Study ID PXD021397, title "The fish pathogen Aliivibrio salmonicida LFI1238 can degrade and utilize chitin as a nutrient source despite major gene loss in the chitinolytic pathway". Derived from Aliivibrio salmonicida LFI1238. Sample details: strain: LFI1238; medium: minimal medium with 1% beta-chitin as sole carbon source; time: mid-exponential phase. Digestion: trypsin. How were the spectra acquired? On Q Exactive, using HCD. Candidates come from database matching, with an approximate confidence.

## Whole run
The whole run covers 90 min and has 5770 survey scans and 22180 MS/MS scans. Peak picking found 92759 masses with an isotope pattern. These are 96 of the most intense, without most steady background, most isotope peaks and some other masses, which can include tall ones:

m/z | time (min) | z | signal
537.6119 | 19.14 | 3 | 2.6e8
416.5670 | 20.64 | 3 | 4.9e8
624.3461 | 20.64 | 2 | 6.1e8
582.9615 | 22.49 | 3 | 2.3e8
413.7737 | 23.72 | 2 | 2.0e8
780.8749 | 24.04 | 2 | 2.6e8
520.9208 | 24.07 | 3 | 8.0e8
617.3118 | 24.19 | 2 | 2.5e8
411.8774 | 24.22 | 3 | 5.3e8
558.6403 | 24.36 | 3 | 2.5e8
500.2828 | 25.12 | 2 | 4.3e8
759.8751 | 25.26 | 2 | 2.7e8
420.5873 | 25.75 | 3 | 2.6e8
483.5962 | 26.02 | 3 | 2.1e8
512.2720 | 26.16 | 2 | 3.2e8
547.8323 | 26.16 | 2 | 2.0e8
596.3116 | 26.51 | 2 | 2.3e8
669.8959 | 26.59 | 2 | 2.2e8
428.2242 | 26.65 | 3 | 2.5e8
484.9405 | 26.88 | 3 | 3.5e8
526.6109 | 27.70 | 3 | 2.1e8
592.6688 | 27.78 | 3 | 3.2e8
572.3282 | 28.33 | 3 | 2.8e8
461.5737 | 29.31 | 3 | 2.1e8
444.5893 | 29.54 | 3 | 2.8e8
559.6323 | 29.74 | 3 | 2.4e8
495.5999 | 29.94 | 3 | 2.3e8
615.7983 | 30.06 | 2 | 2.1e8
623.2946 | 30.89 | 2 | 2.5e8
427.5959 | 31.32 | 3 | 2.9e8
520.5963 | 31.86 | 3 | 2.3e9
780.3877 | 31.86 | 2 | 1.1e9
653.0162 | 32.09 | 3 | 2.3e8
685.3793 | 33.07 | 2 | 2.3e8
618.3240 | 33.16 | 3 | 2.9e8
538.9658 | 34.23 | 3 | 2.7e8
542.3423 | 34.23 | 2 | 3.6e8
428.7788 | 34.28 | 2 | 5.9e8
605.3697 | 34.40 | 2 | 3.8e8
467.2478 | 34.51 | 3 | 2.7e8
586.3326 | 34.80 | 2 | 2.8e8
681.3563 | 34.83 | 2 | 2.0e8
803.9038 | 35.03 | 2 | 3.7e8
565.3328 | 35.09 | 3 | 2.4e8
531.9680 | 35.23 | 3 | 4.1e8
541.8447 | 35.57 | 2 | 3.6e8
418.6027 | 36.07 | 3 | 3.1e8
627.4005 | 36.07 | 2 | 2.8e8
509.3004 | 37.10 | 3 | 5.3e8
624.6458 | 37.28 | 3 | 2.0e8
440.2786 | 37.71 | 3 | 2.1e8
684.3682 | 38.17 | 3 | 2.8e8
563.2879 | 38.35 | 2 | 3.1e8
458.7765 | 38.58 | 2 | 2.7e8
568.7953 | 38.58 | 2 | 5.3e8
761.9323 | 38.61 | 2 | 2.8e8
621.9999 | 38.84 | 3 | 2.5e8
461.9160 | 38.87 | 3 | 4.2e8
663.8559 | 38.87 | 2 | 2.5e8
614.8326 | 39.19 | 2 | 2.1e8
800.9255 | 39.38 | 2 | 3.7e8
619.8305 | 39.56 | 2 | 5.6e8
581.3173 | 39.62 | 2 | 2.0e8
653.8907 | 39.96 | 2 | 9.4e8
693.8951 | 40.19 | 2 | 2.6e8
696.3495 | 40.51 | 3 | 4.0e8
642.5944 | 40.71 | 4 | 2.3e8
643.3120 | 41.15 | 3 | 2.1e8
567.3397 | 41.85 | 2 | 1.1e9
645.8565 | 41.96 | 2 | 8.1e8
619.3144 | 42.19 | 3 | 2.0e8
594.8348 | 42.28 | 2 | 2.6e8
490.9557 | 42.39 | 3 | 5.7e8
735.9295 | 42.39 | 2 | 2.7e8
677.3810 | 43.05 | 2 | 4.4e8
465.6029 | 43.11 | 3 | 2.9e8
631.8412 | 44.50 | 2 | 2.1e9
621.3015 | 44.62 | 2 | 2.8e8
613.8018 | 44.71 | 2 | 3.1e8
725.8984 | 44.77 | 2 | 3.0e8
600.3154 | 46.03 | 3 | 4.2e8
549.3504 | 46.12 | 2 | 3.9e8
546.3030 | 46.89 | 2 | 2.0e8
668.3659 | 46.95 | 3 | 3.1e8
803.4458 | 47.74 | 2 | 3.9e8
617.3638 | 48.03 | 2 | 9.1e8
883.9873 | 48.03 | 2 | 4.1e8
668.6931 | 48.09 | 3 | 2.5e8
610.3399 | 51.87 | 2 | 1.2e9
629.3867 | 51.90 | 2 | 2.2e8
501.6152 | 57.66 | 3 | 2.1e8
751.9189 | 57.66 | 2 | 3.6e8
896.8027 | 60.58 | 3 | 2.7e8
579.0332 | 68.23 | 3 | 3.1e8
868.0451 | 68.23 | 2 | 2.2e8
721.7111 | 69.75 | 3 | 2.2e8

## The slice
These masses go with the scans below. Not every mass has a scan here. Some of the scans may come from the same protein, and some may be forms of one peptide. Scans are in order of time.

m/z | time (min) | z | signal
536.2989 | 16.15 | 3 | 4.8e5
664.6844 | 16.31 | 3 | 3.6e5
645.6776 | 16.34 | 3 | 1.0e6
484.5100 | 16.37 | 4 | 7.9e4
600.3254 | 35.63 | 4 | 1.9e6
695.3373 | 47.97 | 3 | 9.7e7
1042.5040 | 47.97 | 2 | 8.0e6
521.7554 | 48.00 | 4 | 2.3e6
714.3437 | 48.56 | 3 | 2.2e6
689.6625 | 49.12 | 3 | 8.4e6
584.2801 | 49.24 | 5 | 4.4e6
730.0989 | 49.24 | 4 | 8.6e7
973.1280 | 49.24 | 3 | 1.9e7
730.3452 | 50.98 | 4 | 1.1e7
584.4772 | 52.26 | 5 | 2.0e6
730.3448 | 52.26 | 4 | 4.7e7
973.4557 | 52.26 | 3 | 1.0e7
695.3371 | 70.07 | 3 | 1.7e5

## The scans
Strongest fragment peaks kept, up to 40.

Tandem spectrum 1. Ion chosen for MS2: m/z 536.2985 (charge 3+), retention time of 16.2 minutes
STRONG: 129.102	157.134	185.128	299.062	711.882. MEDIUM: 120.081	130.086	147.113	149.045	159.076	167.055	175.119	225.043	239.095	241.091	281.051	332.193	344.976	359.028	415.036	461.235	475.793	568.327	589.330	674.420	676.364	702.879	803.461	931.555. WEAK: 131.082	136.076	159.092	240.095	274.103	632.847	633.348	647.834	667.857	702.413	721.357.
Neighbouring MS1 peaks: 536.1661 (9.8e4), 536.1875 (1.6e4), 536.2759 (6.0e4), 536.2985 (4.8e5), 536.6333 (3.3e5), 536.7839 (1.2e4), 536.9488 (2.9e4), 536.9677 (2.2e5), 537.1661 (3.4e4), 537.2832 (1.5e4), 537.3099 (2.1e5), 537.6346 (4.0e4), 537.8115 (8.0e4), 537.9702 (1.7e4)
Ion assignments: 147.113 [y1] | 332.193 [y3] | 461.235 [y4] | 589.330 [y5] | 702.413 [y6] | 803.461 [y7] | 931.555 [y8] | 568.327 [y10++] | 632.847 [y11++] | 676.364 [y12++] | 711.882 [y13++] | 185.128 [b2] | 129.102 [y1-H2O] | 130.086 [y1-NH3] | 667.857 [y12-NH3++] | 702.879 [y13-H2O++] | 157.134 [a2] | 131.082 [internal AS-CO] | 159.076 [internal AS] | 274.103 [internal SEG] | 120.081 [imm F] | 633.348 [y11++ isotope]
Candidate: AIASEGFKTLKEGQK
How sure: 99%
Other contenders: none found

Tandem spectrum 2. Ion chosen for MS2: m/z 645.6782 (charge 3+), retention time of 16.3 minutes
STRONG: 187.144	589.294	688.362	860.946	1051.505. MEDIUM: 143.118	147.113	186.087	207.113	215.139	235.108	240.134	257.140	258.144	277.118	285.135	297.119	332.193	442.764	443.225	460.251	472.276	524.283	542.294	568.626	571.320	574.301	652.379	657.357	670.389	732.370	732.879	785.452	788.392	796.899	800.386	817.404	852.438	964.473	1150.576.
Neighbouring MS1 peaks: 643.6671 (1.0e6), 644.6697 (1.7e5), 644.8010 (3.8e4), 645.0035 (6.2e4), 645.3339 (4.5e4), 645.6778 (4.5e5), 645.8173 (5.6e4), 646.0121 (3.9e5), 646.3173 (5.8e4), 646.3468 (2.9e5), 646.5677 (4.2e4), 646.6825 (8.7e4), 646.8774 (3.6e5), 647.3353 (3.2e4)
Ion assignments: 147.113 [y1] | 332.193 [y3] | 460.251 [y4] | 589.294 [y5] | 688.362 [y6] | 817.404 [y7] | 964.473 [y8] | 1051.505 [y9] | 1150.576 [y10] | 796.899 [y14++] | 860.946 [y15++] | 574.301 [y15+++] | 215.139 [b2] | 472.276 [b4] | 657.357 [b6] | 785.452 [b7] | 442.764 [b8++] | 258.144 [y2-NH3] | 443.225 [y4-NH3] | 800.386 [y7-NH3] | 788.392 [y14-NH3++] | 852.438 [y15-NH3++] | 187.144 [a2] | 186.087 [internal GQ] | 207.113 [internal SF-CO] | 235.108 [internal SF] | 277.118 [internal FE]
Candidate: TLKEGQKVSFEVEQGQK
How sure: 99%
Other contenders: none found

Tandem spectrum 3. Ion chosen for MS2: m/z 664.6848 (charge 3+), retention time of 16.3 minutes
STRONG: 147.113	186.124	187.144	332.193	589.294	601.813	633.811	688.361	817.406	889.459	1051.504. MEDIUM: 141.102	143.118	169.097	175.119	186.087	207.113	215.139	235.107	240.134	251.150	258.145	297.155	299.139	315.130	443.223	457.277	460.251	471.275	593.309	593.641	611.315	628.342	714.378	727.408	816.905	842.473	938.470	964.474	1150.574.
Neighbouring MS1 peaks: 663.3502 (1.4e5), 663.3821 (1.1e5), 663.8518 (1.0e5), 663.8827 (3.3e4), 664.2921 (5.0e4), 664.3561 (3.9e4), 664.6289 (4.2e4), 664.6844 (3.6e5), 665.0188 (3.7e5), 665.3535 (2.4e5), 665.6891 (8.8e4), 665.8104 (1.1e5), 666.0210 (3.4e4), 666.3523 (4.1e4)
Relative to scan 2, this peptide measures about 57.02 Da heavier. Shared peaks include that scan's y3, y4, y5, y6, y7, y8, y9 and y10. Shifted by that mass, divided by the ion's charge: scan 2's b6 to 714.378, b7 to 842.473, b8++ to 471.275, y15++ to 889.459, y15+++ to 593.309.
Ion assignments: 147.113 [y1] | 332.193 [y3] | 460.251 [y4] | 589.294 [y5] | 688.361 [y6] | 817.406 [y7] | 964.474 [y8] | 1051.504 [y9] | 1150.574 [y10] | 889.459 [y15++] | 593.309 [y15+++] | 215.139 [b2] | 714.378 [b6] | 842.473 [b7] | 471.275 [b8++] | 258.145 [y2-NH3] | 443.223 [y4-NH3] | 187.144 [a2] | 186.087 [internal GQ] | 207.113 [internal SF-CO] | 235.107 [internal SF] | 315.130 [internal EGQ] | 593.641 [y15+++ isotope]
Candidate: TLK[+57.0215]EGQKVSFEVEQGQK
How sure: 60%
Other contenders: TLKE[+57.0215]GQKVSFEVEQGQK [10%]
These differ only in where the modification sits.

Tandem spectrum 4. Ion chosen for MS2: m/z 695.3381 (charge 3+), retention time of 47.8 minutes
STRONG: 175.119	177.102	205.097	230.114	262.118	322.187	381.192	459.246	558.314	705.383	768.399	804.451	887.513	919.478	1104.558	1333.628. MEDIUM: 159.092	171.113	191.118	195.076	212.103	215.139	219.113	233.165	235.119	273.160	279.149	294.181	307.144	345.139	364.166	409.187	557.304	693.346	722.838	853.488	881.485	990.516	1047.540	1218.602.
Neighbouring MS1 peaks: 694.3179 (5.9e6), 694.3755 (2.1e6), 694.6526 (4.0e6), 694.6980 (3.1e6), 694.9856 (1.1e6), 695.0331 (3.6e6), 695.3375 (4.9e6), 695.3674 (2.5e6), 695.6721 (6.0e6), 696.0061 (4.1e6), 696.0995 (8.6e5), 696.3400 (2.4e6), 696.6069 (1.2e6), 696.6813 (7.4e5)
Ion assignments: 175.119 [y1] | 322.187 [y2] | 459.246 [y3] | 558.314 [y4] | 705.383 [y5] | 804.451 [y6] | 919.478 [y7] | 990.516 [y8] | 1047.540 [y9] | 1104.558 [y10] | 1218.602 [y11] | 1333.628 [y12] | 205.097 [b2] | 262.118 [b3] | 409.187 [b4] | 722.838 [y13-NH3++] | 177.102 [a2] | 381.192 [a4] | 212.103 [internal TQ-H2O] | 215.139 [internal IT] | 230.114 [internal TQ] | 345.139 [internal TQD]
Candidate: GFGFITQDNGGADVFVHFR
How sure: 99%
Other contenders: none found

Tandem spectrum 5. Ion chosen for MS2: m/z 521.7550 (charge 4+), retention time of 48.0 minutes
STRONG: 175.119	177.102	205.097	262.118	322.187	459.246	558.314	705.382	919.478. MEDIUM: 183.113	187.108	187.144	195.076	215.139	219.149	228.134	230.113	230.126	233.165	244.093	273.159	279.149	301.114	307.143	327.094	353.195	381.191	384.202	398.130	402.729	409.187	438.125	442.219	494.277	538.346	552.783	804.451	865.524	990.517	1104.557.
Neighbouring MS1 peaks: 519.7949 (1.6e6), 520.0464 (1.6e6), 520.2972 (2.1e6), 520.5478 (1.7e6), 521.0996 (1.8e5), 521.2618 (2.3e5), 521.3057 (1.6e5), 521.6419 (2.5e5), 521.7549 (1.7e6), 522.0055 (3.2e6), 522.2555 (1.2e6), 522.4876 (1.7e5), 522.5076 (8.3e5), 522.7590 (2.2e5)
Same neutral mass as scan 4, at another charge and at about the same time. The peaks in common include scan 4's y2, y3, y4, y5, y6, y7, y8 and y10.
Ion assignments: 175.119 [y1] | 322.187 [y2] | 459.246 [y3] | 230.126 [y3++] | 558.314 [y4] | 705.382 [y5] | 353.195 [y5++] | 804.451 [y6] | 402.729 [y6++] | 919.478 [y7] | 990.517 [y8] | 1104.557 [y10] | 552.783 [y10++] | 205.097 [b2] | 262.118 [b3] | 409.187 [b4] | 442.219 [y3-NH3] | 177.102 [a2] | 381.191 [a4] | 187.144 [internal IT-CO] | 215.139 [internal IT] | 230.113 [internal TQ] | 244.093 [internal QD] | 301.114 [internal GGAD] | 384.202 [internal FVH]
Candidate: GFGFITQDNGGADVFVHFR
How sure: 99%
Other contenders: none found

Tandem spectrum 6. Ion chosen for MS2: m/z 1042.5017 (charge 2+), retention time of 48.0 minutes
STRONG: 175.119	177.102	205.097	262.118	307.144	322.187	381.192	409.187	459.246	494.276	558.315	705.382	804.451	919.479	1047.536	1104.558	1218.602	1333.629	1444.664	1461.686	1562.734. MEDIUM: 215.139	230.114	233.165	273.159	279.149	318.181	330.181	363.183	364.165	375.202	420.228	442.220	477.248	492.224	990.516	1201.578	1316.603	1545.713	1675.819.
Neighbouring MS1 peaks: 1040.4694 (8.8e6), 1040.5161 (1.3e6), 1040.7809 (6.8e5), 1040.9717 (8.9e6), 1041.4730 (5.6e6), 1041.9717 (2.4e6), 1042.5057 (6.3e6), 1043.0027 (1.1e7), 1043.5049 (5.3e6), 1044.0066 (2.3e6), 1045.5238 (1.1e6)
Same neutral mass as scan 5, in a different charge state and at about the same time. Shared peaks include scan 5's y2, y3, y4, y5, y6, y7, y8 and y10.
Ion assignments: 175.119 [y1] | 322.187 [y2] | 459.246 [y3] | 558.315 [y4] | 705.382 [y5] | 804.451 [y6] | 919.479 [y7] | 990.516 [y8] | 1047.536 [y9] | 1104.558 [y10] | 1218.602 [y11] | 1333.629 [y12] | 1461.686 [y13] | 1562.734 [y14] | 1675.819 [y15] | 205.097 [b2] | 262.118 [b3] | 409.187 [b4] | 442.220 [y3-NH3] | 1201.578 [y11-NH3] | 1316.603 [y12-NH3] | 1444.664 [y13-NH3] | 1545.713 [y14-NH3] | 177.102 [a2] | 381.192 [a4] | 215.139 [internal IT] | 230.114 [internal TQ] | 318.181 [internal GFI]
Candidate: GFGFITQDNGGADVFVHFR
How sure: 99%
Other contenders: none found

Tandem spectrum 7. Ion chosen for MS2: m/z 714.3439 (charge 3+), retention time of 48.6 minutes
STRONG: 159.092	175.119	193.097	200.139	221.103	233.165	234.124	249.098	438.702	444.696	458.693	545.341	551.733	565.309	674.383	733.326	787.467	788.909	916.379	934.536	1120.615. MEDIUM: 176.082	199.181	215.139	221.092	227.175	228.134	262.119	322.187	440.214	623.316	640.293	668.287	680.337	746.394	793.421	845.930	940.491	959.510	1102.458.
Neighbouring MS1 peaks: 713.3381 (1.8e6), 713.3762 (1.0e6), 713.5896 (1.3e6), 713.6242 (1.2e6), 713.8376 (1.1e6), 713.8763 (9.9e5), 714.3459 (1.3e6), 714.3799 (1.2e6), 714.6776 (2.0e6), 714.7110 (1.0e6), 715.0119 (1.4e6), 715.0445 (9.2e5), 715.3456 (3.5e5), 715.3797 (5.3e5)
Ion assignments: 175.119 [y1] | 322.187 [y2] | 262.119 [b2] | 680.337 [b6] | 234.124 [a2]
Candidate: [+57.0215]-GFGFITQDNGGADVFVHFR
How sure: 15%
Other contenders: GFGFITQDNGGADVFVH[+57.0215]FR [10%]
These differ only in where the modification sits.

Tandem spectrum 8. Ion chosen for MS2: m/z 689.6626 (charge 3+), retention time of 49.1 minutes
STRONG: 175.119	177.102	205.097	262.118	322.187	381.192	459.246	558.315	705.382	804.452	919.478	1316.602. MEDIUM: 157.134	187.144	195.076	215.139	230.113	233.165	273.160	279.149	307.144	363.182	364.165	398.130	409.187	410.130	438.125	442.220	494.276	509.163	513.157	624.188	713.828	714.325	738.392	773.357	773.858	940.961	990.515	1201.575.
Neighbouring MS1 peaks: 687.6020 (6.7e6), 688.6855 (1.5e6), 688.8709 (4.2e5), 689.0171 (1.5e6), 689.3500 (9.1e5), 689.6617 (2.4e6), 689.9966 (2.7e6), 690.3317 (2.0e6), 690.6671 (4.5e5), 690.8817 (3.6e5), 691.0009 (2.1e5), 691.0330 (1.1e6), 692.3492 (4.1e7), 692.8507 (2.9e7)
Against scan 6, the neutral mass is about 17.02 Da lighter. Recurring here: that scan's y1, y2, y3, y4, y5, y6, y7 and y8. Moved by the same mass: scan 6's y11 to 1201.575, y12 to 1316.602.
Ion assignments: 175.119 [y1] | 322.187 [y2] | 459.246 [y3] | 558.315 [y4] | 705.382 [y5] | 804.452 [y6] | 919.478 [y7] | 990.515 [y8] | 1201.575 [y11] | 1316.602 [y12] | 773.357 [y14++] | 205.097 [b2] | 262.118 [b3] | 409.187 [b4] | 442.220 [y3-NH3] | 713.828 [y13-H2O++] | 714.325 [y13-NH3++] | 177.102 [a2] | 381.192 [a4] | 187.144 [internal IT-CO] | 215.139 [internal IT] | 230.113 [internal TQ] | 398.130 [internal QDN[-17.0265]G] | 773.858 [y14++ isotope]
Candidate: GFGFITQDN[-17.0265]GGADVFVHFR
How sure: 70%
Other contenders: none found

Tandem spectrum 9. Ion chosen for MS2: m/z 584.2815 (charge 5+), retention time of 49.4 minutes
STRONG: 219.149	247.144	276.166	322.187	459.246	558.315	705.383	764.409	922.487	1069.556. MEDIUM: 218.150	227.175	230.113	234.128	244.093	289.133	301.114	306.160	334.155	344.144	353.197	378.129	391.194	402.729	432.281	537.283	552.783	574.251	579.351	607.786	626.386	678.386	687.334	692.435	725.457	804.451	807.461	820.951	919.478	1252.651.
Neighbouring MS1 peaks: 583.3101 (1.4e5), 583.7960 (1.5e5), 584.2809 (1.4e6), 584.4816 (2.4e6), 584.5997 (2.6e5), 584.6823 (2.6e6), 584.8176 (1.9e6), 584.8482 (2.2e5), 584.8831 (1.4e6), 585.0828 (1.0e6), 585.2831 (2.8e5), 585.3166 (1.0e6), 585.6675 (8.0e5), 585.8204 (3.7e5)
Against scan 4, the neutral mass is about 833.38 Da heavier. Shared peaks include that scan's y2, y3, y4, y5, y6 and y7.
Ion assignments: 322.187 [y2] | 459.246 [y3] | 558.315 [y4] | 705.383 [y5] | 353.197 [y5++] | 804.451 [y6] | 402.729 [y6++] | 919.478 [y7] | 552.783 [y10++] | 334.155 [b2] | 306.160 [a2] | 244.093 [internal GAD] | 301.114 [internal GGAD]
Candidate: WFNEEKGFGFITQDNGGADVFVHFR
How sure: 90%
Other contenders: none found
Likely co-fragmented peptide: VFDDLFTIAK (2+), giving 218.150 [y2] | 247.144 [b2] | 432.281 [y4] | 579.351 [y5] | 692.435 [y6] | 807.461 [y7] | 922.487 [y8] | 1069.556 [y9]

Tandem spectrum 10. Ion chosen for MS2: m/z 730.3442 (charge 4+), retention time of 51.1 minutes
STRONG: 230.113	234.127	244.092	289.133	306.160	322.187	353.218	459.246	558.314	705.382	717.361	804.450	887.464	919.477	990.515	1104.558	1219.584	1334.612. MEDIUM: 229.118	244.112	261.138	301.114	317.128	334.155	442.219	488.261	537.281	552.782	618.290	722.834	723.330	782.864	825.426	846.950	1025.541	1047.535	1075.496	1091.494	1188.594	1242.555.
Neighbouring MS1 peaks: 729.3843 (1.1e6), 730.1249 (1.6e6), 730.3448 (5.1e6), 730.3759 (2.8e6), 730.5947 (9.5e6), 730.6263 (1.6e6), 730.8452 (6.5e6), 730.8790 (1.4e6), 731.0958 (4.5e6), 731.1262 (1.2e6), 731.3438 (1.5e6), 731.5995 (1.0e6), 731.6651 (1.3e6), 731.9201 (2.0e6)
Against scan 9, this peptide measures about 0.98 Da heavier. The peaks in common include scan 9's b2, y2, y3, y4, y5, y6, y7 and y10++.
Ion assignments: 322.187 [y2] | 459.246 [y3] | 558.314 [y4] | 705.382 [y5] | 804.450 [y6] | 919.477 [y7] | 990.515 [y8] | 1047.535 [y9] | 1104.558 [y10] | 552.782 [y10++] | 1219.584 [y11] | 1334.612 [y12] | 334.155 [b2] | 1242.555 [b10] | 442.219 [y3-NH3] | 722.834 [y13-H2O++] | 723.330 [y13-NH3++] | 306.160 [a2] | 230.113 [internal TQ] | 244.092 [internal NE] | 301.114 [internal N[+0.9840]GGA]
Candidate: WFNEEKGFGFITQDN[+0.9840]GGADVFVHFR
How sure: 99%
Other contenders: none found

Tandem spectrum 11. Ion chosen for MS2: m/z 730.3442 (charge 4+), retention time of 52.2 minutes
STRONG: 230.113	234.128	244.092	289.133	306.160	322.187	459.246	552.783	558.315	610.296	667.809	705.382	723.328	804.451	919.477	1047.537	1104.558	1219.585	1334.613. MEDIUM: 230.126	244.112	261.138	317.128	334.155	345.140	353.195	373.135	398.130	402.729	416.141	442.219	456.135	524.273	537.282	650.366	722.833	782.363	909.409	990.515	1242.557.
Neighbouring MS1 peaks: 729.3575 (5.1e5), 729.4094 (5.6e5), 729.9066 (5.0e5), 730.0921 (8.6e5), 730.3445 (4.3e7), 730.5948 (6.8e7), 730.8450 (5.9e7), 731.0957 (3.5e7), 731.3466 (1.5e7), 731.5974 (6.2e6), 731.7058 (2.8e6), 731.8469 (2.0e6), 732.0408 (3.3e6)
The same precursor as scan 10. The peaks in common include that scan's y6, y7, y8, y9, y10, y10++, y11 and y12.
Ion assignments: 322.187 [y2] | 459.246 [y3] | 230.126 [y3++] | 558.315 [y4] | 705.382 [y5] | 353.195 [y5++] | 804.451 [y6] | 402.729 [y6++] | 919.477 [y7] | 990.515 [y8] | 1047.537 [y9] | 524.273 [y9++] | 1104.558 [y10] | 552.783 [y10++] | 1219.585 [y11] | 610.296 [y11++] | 1334.613 [y12] | 667.809 [y12++] | 782.363 [y14++] | 334.155 [b2] | 1242.557 [b10] | 442.219 [y3-NH3] | 722.833 [y13-H2O++] | 723.328 [y13-NH3++] | 306.160 [a2] | 230.113 [internal TQ] | 244.092 [internal NE] | 345.140 [internal TQD] | 373.135 [internal NEE] | 416.141 [internal QDN[+0.9840]G]
Candidate: WFNEEKGFGFITQDN[+0.9840]GGADVFVHFR
How sure: 99%
Other contenders: none found

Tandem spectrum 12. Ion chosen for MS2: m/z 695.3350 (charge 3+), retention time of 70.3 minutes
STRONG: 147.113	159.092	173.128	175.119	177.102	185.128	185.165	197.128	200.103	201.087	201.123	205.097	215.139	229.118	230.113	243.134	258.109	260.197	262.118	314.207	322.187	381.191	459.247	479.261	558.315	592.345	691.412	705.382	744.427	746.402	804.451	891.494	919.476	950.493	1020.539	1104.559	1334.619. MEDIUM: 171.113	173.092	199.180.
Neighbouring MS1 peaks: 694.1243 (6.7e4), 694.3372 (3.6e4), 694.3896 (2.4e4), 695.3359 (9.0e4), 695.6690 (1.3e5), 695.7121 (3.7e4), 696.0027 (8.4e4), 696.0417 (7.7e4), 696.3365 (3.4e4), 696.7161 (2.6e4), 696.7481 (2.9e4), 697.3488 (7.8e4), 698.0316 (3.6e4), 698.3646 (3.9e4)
The same neutral mass as scan 6, at another charge, but 22 min later. The peaks in common include that scan's y1, y2, y3, y4, y5, y6, y7 and y10.
Ion assignments: 175.119 [y1] | 322.187 [y2] | 459.247 [y3] | 558.315 [y4] | 705.382 [y5] | 804.451 [y6] | 919.476 [y7] | 1104.559 [y10] | 205.097 [b2] | 262.118 [b3] | 177.102 [a2]
Candidate: GFGFITQDNGGADVFVHFR
How sure: 99%
Other contenders: none found
Likely co-fragmented peptide: DILHIVAEELGFSAAQLEK (3+), giving 147.113 [y1] | 229.118 [b2] | 479.261 [b4] | 592.345 [b5] | 691.412 [b6] | 746.402 [y7] | 891.494 [b8] | 950.493 [y9] | 1020.539 [b9]

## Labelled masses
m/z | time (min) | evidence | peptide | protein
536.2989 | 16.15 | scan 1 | AIASEGFKTLKEGQK | cspV
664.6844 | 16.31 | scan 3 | TLK[+57.0215]EGQKVSFEVEQGQK (uncertain) | cspV, if the peptide is right
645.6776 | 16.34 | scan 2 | TLKEGQKVSFEVEQGQK | cspV
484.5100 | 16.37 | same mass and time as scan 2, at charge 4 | TLKEGQKVSFEVEQGQK | cspV
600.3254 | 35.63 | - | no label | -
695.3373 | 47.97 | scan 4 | GFGFITQDNGGADVFVHFR | cspV
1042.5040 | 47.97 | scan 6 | GFGFITQDNGGADVFVHFR | cspV
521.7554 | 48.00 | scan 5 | GFGFITQDNGGADVFVHFR | cspV
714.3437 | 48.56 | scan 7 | [+57.0215]-GFGFITQDNGGADVFVHFR (only a guess) | cspV, if the peptide is right
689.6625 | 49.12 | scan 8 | GFGFITQDN[-17.0265]GGADVFVHFR (uncertain) | cspV, if the peptide is right
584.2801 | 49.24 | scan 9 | WFNEEKGFGFITQDNGGADVFVHFR | cspV
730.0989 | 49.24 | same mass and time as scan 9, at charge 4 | WFNEEKGFGFITQDNGGADVFVHFR | cspV
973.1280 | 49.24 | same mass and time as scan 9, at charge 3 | WFNEEKGFGFITQDNGGADVFVHFR | cspV
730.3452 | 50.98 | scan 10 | WFNEEKGFGFITQDN[+0.9840]GGADVFVHFR | cspV
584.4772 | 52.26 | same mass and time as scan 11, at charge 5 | WFNEEKGFGFITQDN[+0.9840]GGADVFVHFR | cspV
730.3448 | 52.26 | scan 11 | WFNEEKGFGFITQDN[+0.9840]GGADVFVHFR | cspV
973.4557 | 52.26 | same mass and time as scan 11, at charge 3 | WFNEEKGFGFITQDN[+0.9840]GGADVFVHFR | cspV
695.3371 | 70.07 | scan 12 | GFGFITQDNGGADVFVHFR | cspV

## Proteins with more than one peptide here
- Scans 1, 2, 4, 5, 6, 9, 10, 11 and 12: 4 peptides of Cold shock protein (cspV, B6EP01). These scans cover residues 10-59 of its 69 residues. Scans 3, 7 and 8 may belong here too.